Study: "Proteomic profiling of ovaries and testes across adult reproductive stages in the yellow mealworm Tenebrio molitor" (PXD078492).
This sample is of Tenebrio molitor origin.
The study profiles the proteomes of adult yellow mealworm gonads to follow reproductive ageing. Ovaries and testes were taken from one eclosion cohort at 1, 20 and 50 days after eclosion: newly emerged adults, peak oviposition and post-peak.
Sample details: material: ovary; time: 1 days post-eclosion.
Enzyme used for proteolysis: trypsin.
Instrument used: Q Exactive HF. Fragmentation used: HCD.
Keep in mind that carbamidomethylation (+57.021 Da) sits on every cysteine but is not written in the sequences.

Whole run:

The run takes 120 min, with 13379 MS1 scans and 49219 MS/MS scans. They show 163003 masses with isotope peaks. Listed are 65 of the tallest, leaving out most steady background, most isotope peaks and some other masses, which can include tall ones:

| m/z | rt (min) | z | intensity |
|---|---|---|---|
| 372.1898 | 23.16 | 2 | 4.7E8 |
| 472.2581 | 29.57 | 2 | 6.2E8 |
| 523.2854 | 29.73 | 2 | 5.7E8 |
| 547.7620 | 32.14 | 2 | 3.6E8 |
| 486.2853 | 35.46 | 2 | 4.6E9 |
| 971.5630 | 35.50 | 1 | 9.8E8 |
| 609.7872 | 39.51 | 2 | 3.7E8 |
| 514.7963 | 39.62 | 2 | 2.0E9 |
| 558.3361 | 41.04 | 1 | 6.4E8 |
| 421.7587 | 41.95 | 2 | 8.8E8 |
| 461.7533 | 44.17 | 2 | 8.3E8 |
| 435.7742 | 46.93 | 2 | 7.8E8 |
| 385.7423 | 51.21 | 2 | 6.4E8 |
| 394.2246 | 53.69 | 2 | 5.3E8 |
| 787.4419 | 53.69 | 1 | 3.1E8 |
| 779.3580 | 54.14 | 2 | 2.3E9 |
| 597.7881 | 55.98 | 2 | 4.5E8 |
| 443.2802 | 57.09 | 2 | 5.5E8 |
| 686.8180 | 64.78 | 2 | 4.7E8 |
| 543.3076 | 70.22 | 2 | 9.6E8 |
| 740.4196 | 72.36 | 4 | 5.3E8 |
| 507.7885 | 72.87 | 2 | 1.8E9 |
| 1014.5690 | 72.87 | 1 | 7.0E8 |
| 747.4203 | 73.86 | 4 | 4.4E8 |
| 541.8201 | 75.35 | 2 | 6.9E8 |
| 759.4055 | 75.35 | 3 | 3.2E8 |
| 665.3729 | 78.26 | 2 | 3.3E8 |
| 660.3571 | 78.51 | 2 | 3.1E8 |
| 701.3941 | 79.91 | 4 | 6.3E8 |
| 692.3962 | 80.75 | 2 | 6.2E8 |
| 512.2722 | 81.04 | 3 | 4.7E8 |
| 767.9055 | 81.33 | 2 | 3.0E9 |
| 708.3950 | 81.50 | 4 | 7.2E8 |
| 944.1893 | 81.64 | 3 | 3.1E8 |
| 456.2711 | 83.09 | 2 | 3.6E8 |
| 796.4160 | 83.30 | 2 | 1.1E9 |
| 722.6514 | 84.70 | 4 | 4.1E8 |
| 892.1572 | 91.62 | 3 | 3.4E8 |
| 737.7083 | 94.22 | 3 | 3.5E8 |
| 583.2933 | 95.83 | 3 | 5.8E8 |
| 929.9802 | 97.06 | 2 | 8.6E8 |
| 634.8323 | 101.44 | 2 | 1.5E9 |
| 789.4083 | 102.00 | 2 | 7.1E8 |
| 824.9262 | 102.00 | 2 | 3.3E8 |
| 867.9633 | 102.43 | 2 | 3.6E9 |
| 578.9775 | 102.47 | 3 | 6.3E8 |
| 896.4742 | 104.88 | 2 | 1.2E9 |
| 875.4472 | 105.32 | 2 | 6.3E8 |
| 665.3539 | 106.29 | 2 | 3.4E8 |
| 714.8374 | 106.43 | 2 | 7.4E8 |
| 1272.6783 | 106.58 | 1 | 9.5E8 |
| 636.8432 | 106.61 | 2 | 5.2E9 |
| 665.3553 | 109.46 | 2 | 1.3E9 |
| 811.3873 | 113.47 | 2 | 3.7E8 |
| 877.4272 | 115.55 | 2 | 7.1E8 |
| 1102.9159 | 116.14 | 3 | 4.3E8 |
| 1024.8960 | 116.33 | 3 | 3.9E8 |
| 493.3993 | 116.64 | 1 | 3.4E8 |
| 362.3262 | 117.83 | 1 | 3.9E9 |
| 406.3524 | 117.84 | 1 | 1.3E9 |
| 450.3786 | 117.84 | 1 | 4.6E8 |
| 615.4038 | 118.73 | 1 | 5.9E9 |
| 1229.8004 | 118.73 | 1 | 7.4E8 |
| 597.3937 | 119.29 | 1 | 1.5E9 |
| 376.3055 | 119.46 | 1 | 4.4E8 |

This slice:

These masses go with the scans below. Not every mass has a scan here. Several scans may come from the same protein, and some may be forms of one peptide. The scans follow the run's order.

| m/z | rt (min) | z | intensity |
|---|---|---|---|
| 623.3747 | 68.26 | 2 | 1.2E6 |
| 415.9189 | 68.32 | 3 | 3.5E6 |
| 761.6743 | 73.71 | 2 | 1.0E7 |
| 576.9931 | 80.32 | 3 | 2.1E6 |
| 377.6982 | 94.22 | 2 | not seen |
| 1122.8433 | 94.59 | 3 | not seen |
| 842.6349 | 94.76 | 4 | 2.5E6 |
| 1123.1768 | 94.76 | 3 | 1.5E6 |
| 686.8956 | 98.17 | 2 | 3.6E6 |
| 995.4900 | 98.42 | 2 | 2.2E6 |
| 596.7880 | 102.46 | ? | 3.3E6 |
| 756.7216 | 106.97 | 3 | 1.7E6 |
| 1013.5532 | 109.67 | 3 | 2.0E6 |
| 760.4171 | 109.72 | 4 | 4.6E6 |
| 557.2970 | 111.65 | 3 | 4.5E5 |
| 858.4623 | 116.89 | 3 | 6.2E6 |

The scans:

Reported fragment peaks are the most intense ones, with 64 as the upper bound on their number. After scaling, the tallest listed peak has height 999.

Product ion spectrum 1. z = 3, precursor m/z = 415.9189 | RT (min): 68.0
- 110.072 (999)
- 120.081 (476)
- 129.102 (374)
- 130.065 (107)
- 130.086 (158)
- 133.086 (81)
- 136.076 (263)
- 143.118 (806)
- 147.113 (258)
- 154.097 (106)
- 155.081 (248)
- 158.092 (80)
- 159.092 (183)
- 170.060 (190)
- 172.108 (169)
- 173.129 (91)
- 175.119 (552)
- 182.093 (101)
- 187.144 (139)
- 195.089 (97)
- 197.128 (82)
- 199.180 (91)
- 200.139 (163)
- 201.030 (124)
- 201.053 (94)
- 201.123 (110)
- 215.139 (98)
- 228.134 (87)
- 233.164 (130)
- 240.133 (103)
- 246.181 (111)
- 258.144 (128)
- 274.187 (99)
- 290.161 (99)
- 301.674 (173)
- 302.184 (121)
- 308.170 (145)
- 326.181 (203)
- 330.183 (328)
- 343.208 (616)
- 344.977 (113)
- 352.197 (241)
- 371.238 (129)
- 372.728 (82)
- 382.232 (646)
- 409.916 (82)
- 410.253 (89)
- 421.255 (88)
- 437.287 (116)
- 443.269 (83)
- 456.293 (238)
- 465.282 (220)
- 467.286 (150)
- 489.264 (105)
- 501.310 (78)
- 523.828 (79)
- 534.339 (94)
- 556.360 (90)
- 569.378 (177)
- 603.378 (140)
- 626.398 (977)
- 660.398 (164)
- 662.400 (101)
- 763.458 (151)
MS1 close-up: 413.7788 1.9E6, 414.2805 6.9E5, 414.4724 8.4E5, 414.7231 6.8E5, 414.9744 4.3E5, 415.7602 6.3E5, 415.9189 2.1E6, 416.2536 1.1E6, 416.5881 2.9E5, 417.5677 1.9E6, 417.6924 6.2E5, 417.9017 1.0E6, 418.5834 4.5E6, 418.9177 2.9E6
Peptide call: QALGIHGLLPAR
Match confidence: 99%
Identified fragments:
m/z 110.07: imm H
m/z 158.09: y(1)-NH3
m/z 172.11: y(3)++
m/z 175.12: y(1)
m/z 182.09: b(2)-H2O
m/z 195.09: internal-HG
m/z 301.67: b(6)-H2O++
m/z 308.17: internal-GIH
m/z 326.18: y(3)-NH3
m/z 330.18: b(7)-H2O++
m/z 343.21: y(3)
m/z 352.20: b(4)-H2O
m/z 382.23: y(7)++
m/z 409.92: p-H2O+++
m/z 410.25: p-H2O+++ M+1
m/z 421.26: internal-LGIH
m/z 443.27: b(9)-H2O++
m/z 456.29: y(4)
m/z 465.28: b(5)-H2O
m/z 467.29: y(9)++
m/z 523.83: y(10)++
m/z 569.38: y(5)
m/z 626.40: y(6)
m/z 763.46: y(7)

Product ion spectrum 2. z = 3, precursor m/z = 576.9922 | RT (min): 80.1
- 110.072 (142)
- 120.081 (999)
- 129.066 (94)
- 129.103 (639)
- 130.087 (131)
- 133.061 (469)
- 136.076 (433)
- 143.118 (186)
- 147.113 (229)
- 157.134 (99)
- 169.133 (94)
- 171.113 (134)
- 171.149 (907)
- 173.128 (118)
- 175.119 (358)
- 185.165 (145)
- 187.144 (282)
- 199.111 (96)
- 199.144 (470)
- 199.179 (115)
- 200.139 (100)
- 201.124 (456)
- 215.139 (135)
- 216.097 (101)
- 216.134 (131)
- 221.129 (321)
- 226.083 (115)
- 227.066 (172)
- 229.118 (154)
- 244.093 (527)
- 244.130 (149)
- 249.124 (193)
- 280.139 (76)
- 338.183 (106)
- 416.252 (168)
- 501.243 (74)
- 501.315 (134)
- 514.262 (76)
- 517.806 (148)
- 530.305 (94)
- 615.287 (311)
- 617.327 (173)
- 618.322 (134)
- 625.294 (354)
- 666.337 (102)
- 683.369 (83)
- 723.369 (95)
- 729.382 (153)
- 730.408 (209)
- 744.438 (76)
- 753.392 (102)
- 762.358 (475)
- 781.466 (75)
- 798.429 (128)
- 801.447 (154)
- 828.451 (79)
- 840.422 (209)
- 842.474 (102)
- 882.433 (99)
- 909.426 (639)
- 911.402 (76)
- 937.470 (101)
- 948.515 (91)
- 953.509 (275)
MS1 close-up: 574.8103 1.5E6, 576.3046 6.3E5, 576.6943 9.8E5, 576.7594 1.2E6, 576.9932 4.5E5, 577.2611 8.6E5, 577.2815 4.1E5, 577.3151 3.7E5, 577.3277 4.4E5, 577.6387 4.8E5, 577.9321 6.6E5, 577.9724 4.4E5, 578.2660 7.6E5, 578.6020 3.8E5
Peptide call: NNKTPIIFALSNPTAK
Match confidence: 90%
Identified fragments:
m/z 120.08: imm F
m/z 129.10: y(1)-H2O
m/z 130.09: y(1)-NH3
m/z 147.11: y(1)
m/z 200.14: y(2)-H2O
m/z 201.12: y(2)-NH3
m/z 416.25: y(4)
m/z 617.33: y(6)
m/z 730.41: y(7)
m/z 781.47: b(7)
m/z 801.45: y(8)
m/z 948.52: y(9)
Probable second peptide in the scan: DQFFNYYR/2 at m/z 576.76, with y(1) 175.12, b(2) 244.09, y(2) 338.18, y(3) 501.24, y(4) 615.29, y(5) 762.36, y(6) 909.43

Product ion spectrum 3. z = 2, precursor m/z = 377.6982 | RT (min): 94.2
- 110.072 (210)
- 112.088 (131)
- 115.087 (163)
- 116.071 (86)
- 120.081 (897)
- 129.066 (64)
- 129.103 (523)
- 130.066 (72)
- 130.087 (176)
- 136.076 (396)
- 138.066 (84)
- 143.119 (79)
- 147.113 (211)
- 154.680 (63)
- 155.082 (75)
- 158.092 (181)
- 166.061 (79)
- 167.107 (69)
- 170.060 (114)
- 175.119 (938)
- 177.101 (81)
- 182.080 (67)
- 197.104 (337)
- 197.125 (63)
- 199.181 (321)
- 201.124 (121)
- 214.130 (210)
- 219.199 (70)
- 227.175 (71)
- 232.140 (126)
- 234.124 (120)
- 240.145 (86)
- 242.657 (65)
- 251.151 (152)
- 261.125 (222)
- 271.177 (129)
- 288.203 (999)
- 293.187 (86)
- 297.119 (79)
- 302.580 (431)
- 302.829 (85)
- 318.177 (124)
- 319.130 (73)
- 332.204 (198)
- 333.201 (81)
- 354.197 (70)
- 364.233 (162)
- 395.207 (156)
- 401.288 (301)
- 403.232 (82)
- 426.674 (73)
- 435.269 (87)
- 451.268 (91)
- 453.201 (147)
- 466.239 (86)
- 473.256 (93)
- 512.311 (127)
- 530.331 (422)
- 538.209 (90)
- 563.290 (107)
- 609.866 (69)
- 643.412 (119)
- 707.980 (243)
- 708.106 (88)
Peptide call: no reliable match

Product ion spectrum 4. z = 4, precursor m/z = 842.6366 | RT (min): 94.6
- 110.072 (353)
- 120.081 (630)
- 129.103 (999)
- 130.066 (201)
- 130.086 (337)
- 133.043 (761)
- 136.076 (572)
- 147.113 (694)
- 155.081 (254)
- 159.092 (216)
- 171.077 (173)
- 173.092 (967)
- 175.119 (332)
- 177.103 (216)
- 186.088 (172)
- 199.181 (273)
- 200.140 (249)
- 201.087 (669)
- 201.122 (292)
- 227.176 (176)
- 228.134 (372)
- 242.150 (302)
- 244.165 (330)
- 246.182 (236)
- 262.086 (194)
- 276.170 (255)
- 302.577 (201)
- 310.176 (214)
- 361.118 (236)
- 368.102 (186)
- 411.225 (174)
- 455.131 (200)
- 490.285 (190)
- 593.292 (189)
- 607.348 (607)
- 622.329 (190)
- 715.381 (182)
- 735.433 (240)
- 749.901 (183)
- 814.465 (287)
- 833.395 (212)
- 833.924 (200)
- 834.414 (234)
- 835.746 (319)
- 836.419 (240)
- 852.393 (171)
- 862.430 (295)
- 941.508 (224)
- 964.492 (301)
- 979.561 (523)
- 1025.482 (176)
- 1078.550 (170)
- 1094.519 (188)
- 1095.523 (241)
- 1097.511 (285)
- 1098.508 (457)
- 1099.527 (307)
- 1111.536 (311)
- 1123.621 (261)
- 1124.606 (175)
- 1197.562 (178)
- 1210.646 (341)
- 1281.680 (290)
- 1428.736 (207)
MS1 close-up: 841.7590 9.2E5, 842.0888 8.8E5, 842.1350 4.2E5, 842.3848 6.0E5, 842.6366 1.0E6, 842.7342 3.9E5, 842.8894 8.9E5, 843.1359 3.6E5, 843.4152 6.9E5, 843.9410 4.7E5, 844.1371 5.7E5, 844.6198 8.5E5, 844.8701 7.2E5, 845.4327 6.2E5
Peptide call: AECTAEQAYEHTDGTCIFASGSPFKPVTYK isolated at M+2
Match confidence: 90%
Identified fragments:
m/z 110.07: imm H
m/z 120.08: imm F
m/z 129.10: y(1)-H2O
m/z 130.09: y(1)-NH3
m/z 133.04: imm C(cam)
m/z 136.08: imm Y
m/z 147.11: y(1)
m/z 173.09: a(2)
m/z 201.09: b(2)
m/z 201.12: internal-VT
m/z 262.09: internal-CT
m/z 276.17: internal-FK
m/z 310.18: y(2)
m/z 361.12: b(3)
m/z 411.23: y(3)
m/z 490.29: y(8)++
m/z 607.35: y(5)
m/z 735.43: y(6)
m/z 979.56: y(8)
m/z 1123.62: y(10)
m/z 1210.65: y(11)
m/z 1281.68: y(12)

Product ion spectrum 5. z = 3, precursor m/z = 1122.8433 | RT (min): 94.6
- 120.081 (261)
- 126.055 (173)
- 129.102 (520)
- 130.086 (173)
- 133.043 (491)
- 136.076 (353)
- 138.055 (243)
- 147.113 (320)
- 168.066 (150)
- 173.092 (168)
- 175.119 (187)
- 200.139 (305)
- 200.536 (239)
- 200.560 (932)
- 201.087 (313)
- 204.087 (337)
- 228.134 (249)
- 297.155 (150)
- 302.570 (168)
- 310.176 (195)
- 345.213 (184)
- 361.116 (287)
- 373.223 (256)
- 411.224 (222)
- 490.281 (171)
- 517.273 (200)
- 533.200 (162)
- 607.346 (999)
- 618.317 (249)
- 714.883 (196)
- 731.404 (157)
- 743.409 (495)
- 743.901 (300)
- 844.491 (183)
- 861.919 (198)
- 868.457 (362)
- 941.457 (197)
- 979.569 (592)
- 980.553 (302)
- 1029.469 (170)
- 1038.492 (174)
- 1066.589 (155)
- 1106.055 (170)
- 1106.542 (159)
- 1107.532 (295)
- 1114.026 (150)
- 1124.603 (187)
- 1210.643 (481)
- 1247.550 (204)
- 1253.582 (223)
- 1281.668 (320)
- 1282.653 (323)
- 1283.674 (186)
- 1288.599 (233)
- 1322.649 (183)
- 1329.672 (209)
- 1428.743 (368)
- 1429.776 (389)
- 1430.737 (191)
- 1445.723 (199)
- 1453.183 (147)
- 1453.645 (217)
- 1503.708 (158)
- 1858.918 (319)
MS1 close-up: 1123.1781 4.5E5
Peptide call: AECTAEQAYEHTDGTCIFASGSPFKPVTYK isolated at M+1
Match confidence: 90%
Identified fragments:
m/z 120.08: imm F
m/z 129.10: y(1)-H2O
m/z 130.09: y(1)-NH3
m/z 133.04: imm C(cam)
m/z 136.08: imm Y
m/z 147.11: y(1)
m/z 173.09: a(2)
m/z 201.09: b(2)
m/z 310.18: y(2)
m/z 361.12: b(3)
m/z 373.22: internal-PFK
m/z 411.22: y(3)
m/z 490.28: y(8)++
m/z 533.20: b(5)
m/z 607.35: y(5)
m/z 714.88: y(13)++
m/z 979.57: y(8)
m/z 1038.49: y(19)++
m/z 1066.59: y(9)
m/z 1210.64: y(11)
m/z 1281.67: y(12)
m/z 1288.60: y(23)++
m/z 1428.74: y(13)

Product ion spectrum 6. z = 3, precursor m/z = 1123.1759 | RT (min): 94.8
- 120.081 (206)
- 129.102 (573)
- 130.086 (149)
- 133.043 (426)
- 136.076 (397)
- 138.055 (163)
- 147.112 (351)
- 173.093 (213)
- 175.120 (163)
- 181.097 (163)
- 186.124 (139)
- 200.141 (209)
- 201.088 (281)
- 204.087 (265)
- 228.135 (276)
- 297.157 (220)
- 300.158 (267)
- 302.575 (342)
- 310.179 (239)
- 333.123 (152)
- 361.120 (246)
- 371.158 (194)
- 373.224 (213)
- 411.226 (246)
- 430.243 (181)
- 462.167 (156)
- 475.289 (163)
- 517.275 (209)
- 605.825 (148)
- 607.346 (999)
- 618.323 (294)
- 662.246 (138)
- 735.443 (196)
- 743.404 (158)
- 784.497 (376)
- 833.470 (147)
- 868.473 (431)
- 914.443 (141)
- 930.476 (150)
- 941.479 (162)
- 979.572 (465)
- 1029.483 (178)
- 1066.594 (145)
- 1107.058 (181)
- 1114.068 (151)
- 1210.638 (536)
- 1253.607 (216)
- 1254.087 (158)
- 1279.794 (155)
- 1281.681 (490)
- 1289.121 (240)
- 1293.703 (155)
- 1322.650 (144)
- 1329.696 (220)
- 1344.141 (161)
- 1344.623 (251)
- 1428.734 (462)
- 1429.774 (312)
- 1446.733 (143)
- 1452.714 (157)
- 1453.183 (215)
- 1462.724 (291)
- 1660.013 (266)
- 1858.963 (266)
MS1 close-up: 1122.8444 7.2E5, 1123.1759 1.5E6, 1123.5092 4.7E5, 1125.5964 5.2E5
Peptide call: AECTAEQAYEHTDGTCIFASGSPFKPVTYK isolated at M+2
Match confidence: 95%
Identified fragments:
m/z 120.08: imm F
m/z 129.10: y(1)-H2O
m/z 130.09: y(1)-NH3
m/z 133.04: imm C(cam)
m/z 136.08: imm Y
m/z 147.11: y(1)
m/z 173.09: a(2)
m/z 201.09: b(2)
m/z 310.18: y(2)
m/z 333.12: a(3)
m/z 361.12: b(3)
m/z 373.22: internal-PFK
m/z 411.23: y(3)
m/z 462.17: b(4)
m/z 605.83: y(11)++
m/z 607.35: y(5)
m/z 662.25: b(6)
m/z 735.44: y(6)
m/z 930.48: y(17)++
m/z 979.57: y(8)
m/z 1066.59: y(9)
m/z 1107.06: y(20)++
m/z 1210.64: y(11)
m/z 1281.68: y(12)
m/z 1344.14: y(24)-NH3++
m/z 1428.73: y(13)

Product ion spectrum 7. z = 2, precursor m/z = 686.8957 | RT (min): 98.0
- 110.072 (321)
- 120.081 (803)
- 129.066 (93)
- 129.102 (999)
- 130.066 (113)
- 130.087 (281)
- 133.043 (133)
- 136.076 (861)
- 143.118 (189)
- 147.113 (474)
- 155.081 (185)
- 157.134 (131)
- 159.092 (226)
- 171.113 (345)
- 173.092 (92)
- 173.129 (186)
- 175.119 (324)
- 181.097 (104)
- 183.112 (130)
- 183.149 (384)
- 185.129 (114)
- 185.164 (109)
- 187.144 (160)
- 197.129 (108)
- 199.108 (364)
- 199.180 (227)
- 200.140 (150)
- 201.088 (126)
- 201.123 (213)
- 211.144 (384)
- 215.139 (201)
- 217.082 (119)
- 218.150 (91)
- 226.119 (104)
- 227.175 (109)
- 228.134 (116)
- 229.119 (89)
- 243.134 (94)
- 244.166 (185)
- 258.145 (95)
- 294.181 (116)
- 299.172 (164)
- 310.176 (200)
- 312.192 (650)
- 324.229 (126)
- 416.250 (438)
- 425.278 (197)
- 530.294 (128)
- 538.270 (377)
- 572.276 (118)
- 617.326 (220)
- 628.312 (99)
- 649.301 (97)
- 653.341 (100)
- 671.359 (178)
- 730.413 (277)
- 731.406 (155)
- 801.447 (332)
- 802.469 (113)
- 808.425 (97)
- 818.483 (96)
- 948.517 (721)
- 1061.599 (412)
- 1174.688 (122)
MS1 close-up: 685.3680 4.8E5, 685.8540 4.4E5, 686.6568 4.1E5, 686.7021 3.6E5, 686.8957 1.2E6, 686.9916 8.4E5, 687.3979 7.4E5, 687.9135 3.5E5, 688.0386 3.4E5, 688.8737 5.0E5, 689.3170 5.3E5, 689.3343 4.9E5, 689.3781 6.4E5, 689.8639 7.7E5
Relative to scan 2, the neutral mass is about 356.18 Da lighter. Recurring here: scan 2's y(1), y(4), y(6), y(7), y(8) and y(9). Moved by the same mass: scan 2's b(7) to 425.28 (b(4) here).
Peptide call: TPIIFALSNPTAK
Match confidence: 99%
Identified fragments:
m/z 120.08: imm F
m/z 129.10: y(1)-H2O
m/z 130.09: y(1)-NH3
m/z 147.11: y(1)
m/z 155.08: internal-TA-H2O
m/z 157.13: internal-AL-CO
m/z 171.11: a(2)
m/z 173.09: internal-TA
m/z 181.10: b(2)-H2O
m/z 183.15: internal-PI-CO
m/z 185.13: internal-AL
m/z 199.11: b(2)
m/z 199.18: internal-II-CO
m/z 200.14: y(2)-H2O
m/z 201.12: y(2)-NH3
m/z 211.14: internal-PI
m/z 218.15: y(2)
m/z 227.18: internal-II
m/z 294.18: b(3)-H2O
m/z 312.19: b(3)
m/z 324.23: internal-PII
m/z 416.25: y(4)
m/z 425.28: b(4)
m/z 530.29: y(5)
m/z 617.33: y(6)
m/z 730.41: y(7)
m/z 801.45: y(8)
m/z 948.52: y(9)
m/z 1061.60: y(10)
m/z 1174.69: y(11)

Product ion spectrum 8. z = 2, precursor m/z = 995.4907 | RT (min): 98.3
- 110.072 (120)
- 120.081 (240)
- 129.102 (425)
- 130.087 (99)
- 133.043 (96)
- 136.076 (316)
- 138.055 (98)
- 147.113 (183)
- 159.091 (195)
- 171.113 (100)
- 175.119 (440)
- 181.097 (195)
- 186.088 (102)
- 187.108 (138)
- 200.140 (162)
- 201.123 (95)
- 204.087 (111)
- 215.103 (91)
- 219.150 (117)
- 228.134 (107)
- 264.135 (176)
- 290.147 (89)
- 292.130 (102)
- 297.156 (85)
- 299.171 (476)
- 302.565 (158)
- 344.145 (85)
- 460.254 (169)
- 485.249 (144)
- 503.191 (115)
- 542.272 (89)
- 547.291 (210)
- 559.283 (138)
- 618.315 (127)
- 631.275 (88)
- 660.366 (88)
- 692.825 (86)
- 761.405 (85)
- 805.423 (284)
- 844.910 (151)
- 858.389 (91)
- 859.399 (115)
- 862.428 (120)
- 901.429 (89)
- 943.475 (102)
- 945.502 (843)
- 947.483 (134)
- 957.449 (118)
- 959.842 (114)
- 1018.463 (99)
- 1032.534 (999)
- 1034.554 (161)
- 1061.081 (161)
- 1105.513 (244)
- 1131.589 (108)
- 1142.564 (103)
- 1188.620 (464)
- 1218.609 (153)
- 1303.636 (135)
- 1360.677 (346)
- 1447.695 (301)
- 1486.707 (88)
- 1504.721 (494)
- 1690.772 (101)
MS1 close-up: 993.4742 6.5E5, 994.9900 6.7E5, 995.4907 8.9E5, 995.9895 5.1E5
Peptide call: LGQWGSGDGVSPSTLSGLDR isolated at M+1
Match confidence: 99%
Identified fragments:
m/z 159.09: imm W
m/z 171.11: b(2)
m/z 175.12: y(1)
m/z 186.09: internal-GQ
m/z 187.11: internal-VS
m/z 201.12: internal-LS
m/z 290.15: y(2)
m/z 299.17: b(3)
m/z 460.25: y(4)
m/z 485.25: b(4)
m/z 542.27: b(5)
m/z 547.29: y(5)
m/z 660.37: y(6)
m/z 761.41: y(7)
m/z 858.39: b(9)
m/z 859.40: b(9) M+1
m/z 901.43: y(18)-NH3++
m/z 945.50: y(9)
m/z 957.45: b(10)
m/z 1032.53: y(10)
m/z 1131.59: y(11)
m/z 1188.62: y(12)
m/z 1303.64: y(13)
m/z 1360.68: y(14)
m/z 1447.70: y(15)
m/z 1486.71: y(16)-H2O
m/z 1504.72: y(16)
m/z 1690.77: y(17)

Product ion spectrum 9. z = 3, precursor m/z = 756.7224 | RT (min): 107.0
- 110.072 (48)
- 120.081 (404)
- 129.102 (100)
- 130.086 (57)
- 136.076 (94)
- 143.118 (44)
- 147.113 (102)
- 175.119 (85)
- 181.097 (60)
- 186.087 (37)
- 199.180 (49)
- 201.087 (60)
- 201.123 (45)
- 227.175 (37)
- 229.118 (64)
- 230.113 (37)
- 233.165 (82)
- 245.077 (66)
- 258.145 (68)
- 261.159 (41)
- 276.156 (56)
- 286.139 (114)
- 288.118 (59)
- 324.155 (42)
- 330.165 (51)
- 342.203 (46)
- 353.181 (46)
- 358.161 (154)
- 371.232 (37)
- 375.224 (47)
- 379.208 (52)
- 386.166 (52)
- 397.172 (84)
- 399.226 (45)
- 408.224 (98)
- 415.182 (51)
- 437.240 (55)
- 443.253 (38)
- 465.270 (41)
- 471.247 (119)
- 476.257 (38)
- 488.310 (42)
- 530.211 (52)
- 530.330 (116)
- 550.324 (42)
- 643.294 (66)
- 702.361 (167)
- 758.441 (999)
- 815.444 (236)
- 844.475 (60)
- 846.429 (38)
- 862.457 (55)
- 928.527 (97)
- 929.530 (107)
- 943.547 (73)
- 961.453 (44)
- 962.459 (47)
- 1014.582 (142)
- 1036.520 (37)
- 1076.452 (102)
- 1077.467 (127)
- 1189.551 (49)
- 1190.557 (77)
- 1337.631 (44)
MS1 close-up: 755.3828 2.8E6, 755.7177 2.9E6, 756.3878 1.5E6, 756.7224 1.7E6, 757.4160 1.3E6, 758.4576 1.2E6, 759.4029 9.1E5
Peptide call: EKGKCVLLDN[+0.9840]CNYAIDLLK isolated at M+1
Match confidence: 30%
Other possibilities: EKGKCVLLDNCN[+0.9840]YAIDLLK isolated at M+1 (30%); EKGKCVLLDNCNYAIDLLK isolated at M+2 (25%)
Deamidation and a 13C precursor both add about 1 Da.
Identified fragments (top candidate):
m/z 129.10: y(1)-H2O
m/z 130.09: y(1)-NH3
m/z 136.08: imm Y
m/z 147.11: y(1)
m/z 258.15: b(2)
m/z 408.22: b(7)++
m/z 488.31: y(4)
m/z 702.36: b(6)
m/z 815.44: b(7)
m/z 928.53: b(8)
m/z 929.53: b(8) M+1

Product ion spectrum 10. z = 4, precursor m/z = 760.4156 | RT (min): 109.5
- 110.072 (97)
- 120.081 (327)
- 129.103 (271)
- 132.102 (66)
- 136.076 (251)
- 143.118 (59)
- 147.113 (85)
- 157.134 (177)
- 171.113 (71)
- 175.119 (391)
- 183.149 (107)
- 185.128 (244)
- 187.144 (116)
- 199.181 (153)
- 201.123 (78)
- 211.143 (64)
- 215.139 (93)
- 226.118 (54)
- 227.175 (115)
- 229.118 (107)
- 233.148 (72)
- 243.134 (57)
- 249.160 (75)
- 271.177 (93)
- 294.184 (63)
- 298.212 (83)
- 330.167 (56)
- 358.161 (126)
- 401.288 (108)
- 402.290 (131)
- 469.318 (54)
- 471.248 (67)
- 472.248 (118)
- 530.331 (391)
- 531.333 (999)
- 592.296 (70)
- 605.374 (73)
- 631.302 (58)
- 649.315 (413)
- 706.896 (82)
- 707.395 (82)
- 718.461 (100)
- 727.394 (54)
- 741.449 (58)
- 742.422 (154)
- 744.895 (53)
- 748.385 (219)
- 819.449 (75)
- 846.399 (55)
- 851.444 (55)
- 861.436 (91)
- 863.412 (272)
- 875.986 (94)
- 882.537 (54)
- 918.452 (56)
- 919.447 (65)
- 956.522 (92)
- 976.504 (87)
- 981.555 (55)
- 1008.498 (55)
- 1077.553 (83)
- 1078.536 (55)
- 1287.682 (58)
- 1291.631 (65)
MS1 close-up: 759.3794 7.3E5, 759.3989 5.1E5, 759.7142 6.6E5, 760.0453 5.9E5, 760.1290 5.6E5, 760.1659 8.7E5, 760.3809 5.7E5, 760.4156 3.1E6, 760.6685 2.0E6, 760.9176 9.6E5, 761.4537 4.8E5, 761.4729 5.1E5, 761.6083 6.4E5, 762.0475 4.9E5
Peptide call: LALYTALAGIKPHQCLPITLDVGTNTEK isolated at M+1
Match confidence: 90%
Identified fragments:
m/z 110.07: imm H
m/z 129.10: y(1)-H2O
m/z 136.08: imm Y
m/z 147.11: y(1)
m/z 157.13: a(2)
m/z 185.13: b(2)
m/z 298.21: b(3)
m/z 330.17: internal-TLD
m/z 592.30: y(5)
m/z 631.30: y(6)-H2O
m/z 649.32: y(6)
m/z 748.39: y(7)
m/z 819.45: b(15)++
m/z 863.41: y(8)
m/z 875.99: b(16)++
m/z 976.50: y(9)
m/z 1077.55: y(10)
m/z 1287.68: y(12)

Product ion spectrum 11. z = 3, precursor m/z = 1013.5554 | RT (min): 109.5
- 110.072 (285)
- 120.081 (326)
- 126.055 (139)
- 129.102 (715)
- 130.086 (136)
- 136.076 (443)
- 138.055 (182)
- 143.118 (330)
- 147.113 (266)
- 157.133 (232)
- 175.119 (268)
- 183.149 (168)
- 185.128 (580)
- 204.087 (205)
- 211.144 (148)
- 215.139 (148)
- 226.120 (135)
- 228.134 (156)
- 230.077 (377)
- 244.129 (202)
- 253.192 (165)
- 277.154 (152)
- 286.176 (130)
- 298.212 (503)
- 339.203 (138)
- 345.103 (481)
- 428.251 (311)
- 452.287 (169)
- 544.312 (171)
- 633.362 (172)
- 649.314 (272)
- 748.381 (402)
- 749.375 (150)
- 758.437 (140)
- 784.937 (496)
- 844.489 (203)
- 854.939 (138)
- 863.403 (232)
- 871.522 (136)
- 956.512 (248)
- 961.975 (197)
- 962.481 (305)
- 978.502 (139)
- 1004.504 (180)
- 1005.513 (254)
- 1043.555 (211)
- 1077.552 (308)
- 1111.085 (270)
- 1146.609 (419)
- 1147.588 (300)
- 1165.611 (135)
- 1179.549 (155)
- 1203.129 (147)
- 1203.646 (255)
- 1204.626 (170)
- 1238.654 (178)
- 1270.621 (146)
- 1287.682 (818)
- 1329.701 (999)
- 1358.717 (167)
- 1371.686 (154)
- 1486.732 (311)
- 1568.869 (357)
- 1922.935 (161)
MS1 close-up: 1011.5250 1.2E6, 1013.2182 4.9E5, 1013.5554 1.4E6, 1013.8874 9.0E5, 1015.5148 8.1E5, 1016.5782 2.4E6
Peptide call: LALYTALAGIKPHQCLPITLDVGTNTEK isolated at M+1
Match confidence: 90%
Identified fragments:
m/z 110.07: imm H
m/z 129.10: y(1)-H2O
m/z 130.09: y(1)-NH3
m/z 136.08: imm Y
m/z 147.11: y(1)
m/z 157.13: a(2)
m/z 185.13: b(2)
m/z 286.18: internal-TAL
m/z 298.21: b(3)
m/z 544.31: b(5)-H2O
m/z 633.36: b(6)
m/z 649.31: y(6)
m/z 748.38: y(7)
m/z 863.40: y(8)
m/z 961.98: y(17)++
m/z 962.48: y(17)++ M+1
m/z 1077.55: y(10)
m/z 1111.09: y(20)++
m/z 1146.61: y(21)++
m/z 1203.13: y(22)++
m/z 1238.65: y(23)++
m/z 1287.68: y(12)
m/z 1922.94: y(17)

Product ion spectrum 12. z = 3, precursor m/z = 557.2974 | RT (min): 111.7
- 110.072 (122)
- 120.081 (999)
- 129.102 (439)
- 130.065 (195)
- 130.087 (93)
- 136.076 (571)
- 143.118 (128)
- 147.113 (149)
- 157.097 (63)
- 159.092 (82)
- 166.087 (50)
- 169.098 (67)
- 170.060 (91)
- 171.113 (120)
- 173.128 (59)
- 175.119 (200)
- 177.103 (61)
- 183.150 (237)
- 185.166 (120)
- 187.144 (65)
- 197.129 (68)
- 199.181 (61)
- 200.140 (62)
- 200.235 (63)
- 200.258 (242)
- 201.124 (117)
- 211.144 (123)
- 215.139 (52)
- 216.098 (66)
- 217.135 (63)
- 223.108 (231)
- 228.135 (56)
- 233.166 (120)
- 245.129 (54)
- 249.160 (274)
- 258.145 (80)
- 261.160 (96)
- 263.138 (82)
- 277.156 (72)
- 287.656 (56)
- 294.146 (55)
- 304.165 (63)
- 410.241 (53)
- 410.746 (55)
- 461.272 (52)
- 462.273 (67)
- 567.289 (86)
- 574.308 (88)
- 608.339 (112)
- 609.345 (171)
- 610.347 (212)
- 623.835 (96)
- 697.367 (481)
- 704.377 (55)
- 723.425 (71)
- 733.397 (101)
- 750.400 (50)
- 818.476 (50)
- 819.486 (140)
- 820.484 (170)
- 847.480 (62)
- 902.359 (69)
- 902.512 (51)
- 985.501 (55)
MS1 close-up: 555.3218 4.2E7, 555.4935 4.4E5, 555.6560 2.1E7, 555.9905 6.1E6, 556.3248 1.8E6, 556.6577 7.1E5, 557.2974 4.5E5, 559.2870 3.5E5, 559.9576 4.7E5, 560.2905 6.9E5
Peptide call: YIFLMSLLDRNER
Match confidence: 80%
Identified fragments:
m/z 120.08: imm F
m/z 136.08: imm Y
m/z 175.12: y(1)
m/z 249.16: a(2)
m/z 277.16: b(2)
m/z 287.66: y(4)++
m/z 304.17: y(2)
m/z 567.29: y(9)++
m/z 574.31: y(4)
m/z 623.84: y(10)++
m/z 697.37: y(11)++
m/z 985.50: y(8)-NH3

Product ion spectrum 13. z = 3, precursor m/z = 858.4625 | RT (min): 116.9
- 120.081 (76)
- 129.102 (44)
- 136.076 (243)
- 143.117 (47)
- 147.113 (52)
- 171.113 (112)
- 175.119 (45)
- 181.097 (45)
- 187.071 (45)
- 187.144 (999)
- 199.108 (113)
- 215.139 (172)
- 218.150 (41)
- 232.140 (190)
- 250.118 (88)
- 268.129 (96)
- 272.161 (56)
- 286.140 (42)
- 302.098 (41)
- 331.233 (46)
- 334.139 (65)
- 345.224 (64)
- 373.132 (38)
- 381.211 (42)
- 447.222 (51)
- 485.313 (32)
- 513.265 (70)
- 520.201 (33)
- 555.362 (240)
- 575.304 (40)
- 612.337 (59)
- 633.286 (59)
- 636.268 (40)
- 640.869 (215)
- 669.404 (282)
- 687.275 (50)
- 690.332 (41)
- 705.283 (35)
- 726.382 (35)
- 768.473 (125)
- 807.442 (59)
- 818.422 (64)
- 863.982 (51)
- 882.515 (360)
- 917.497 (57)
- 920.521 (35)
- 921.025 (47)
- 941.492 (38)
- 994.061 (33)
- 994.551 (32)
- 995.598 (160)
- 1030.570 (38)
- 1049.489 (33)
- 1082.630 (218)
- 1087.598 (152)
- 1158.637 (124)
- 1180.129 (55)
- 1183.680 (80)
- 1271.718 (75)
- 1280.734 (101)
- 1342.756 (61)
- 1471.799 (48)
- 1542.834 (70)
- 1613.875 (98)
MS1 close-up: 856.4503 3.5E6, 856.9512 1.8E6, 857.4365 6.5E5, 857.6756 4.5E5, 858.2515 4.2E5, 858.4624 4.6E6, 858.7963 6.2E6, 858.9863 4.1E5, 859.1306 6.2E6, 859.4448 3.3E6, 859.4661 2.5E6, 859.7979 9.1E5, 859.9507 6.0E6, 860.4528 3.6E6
Peptide call: TIGEDAFLIAAEALAGLVKDEDLAK
Match confidence: 99%
Identified fragments:
m/z 120.08: imm F
m/z 129.10: y(1)-H2O
m/z 143.12: internal-IG-CO
m/z 147.11: y(1)
m/z 171.11: internal-IG
m/z 187.07: internal-GE
m/z 187.14: a(2)
m/z 215.14: b(2)
m/z 218.15: y(2)
m/z 272.16: b(3)
m/z 302.10: internal-GED
m/z 331.23: y(3)
m/z 334.14: internal-DAF
m/z 373.13: internal-GEDA
m/z 447.22: internal-DAFL
m/z 575.30: y(5)
m/z 690.33: y(6)
m/z 807.44: y(16)++
m/z 818.42: y(7)
m/z 863.98: y(17)++
m/z 917.50: y(8)
m/z 920.52: y(18)++
m/z 921.03: y(18)++ M+1
m/z 994.06: y(19)++
m/z 1030.57: y(9)
m/z 1087.60: y(10)
m/z 1158.64: y(11)
m/z 1180.13: y(23)++
m/z 1271.72: y(12)
m/z 1342.76: y(13)
m/z 1471.80: y(14)
m/z 1542.83: y(15)
m/z 1613.88: y(16)

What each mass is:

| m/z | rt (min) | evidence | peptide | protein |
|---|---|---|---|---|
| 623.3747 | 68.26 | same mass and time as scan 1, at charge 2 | QALGIHGLLPAR | Malic enzyme (A0A8J6HDE1) |
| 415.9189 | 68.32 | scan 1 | QALGIHGLLPAR | Malic enzyme (A0A8J6HDE1) |
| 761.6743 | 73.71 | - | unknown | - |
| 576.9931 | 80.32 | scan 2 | NNKTPIIFALSNPTAK | Malic enzyme (A0A8J6HDE1) |
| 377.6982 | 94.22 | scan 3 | unknown | - |
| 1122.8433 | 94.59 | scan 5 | AECTAEQAYEHTDGTCIFASGSPFKPVTYK isolated at M+1 | Malic enzyme (A0A8J6HDE1) |
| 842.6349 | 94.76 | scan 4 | AECTAEQAYEHTDGTCIFASGSPFKPVTYK isolated at M+2 | Malic enzyme (A0A8J6HDE1) |
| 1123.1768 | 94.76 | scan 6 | AECTAEQAYEHTDGTCIFASGSPFKPVTYK isolated at M+2 | Malic enzyme (A0A8J6HDE1) |
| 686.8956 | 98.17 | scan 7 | TPIIFALSNPTAK | Malic enzyme (A0A8J6HDE1) |
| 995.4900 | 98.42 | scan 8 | LGQWGSGDGVSPSTLSGLDR isolated at M+1 | Malic enzyme (A0A8J6HDE1) |
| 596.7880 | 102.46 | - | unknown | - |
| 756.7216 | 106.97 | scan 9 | EKGKCVLLDN[+0.9840]CNYAIDLLK isolated at M+1 (uncertain) | Malic enzyme (A0A8J6HDE1) |
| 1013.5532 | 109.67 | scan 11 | LALYTALAGIKPHQCLPITLDVGTNTEK isolated at M+1 | Malic enzyme (A0A8J6HDE1) |
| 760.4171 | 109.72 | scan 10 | LALYTALAGIKPHQCLPITLDVGTNTEK isolated at M+1 | Malic enzyme (A0A8J6HDE1) |
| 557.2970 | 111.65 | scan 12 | YIFLMSLLDRNER (uncertain) | Malic enzyme (A0A8J6HDE1), if the peptide is right |
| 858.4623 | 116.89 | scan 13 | TIGEDAFLIAAEALAGLVKDEDLAK | Malic enzyme (A0A8J6HDE1) |

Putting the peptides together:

- Scans 1, 2, 4, 5, 6, 7, 8, 9, 10, 11 and 13: 8 peptides of Malic enzyme (GEV33_010636, A0A8J6HDE1). These scans cover residues 419-437, 1359-1378, 1396-1407, 1534-1561, 1759-1804 and 1833-1857 of its 2323 residues. Scan 12 may belong here too.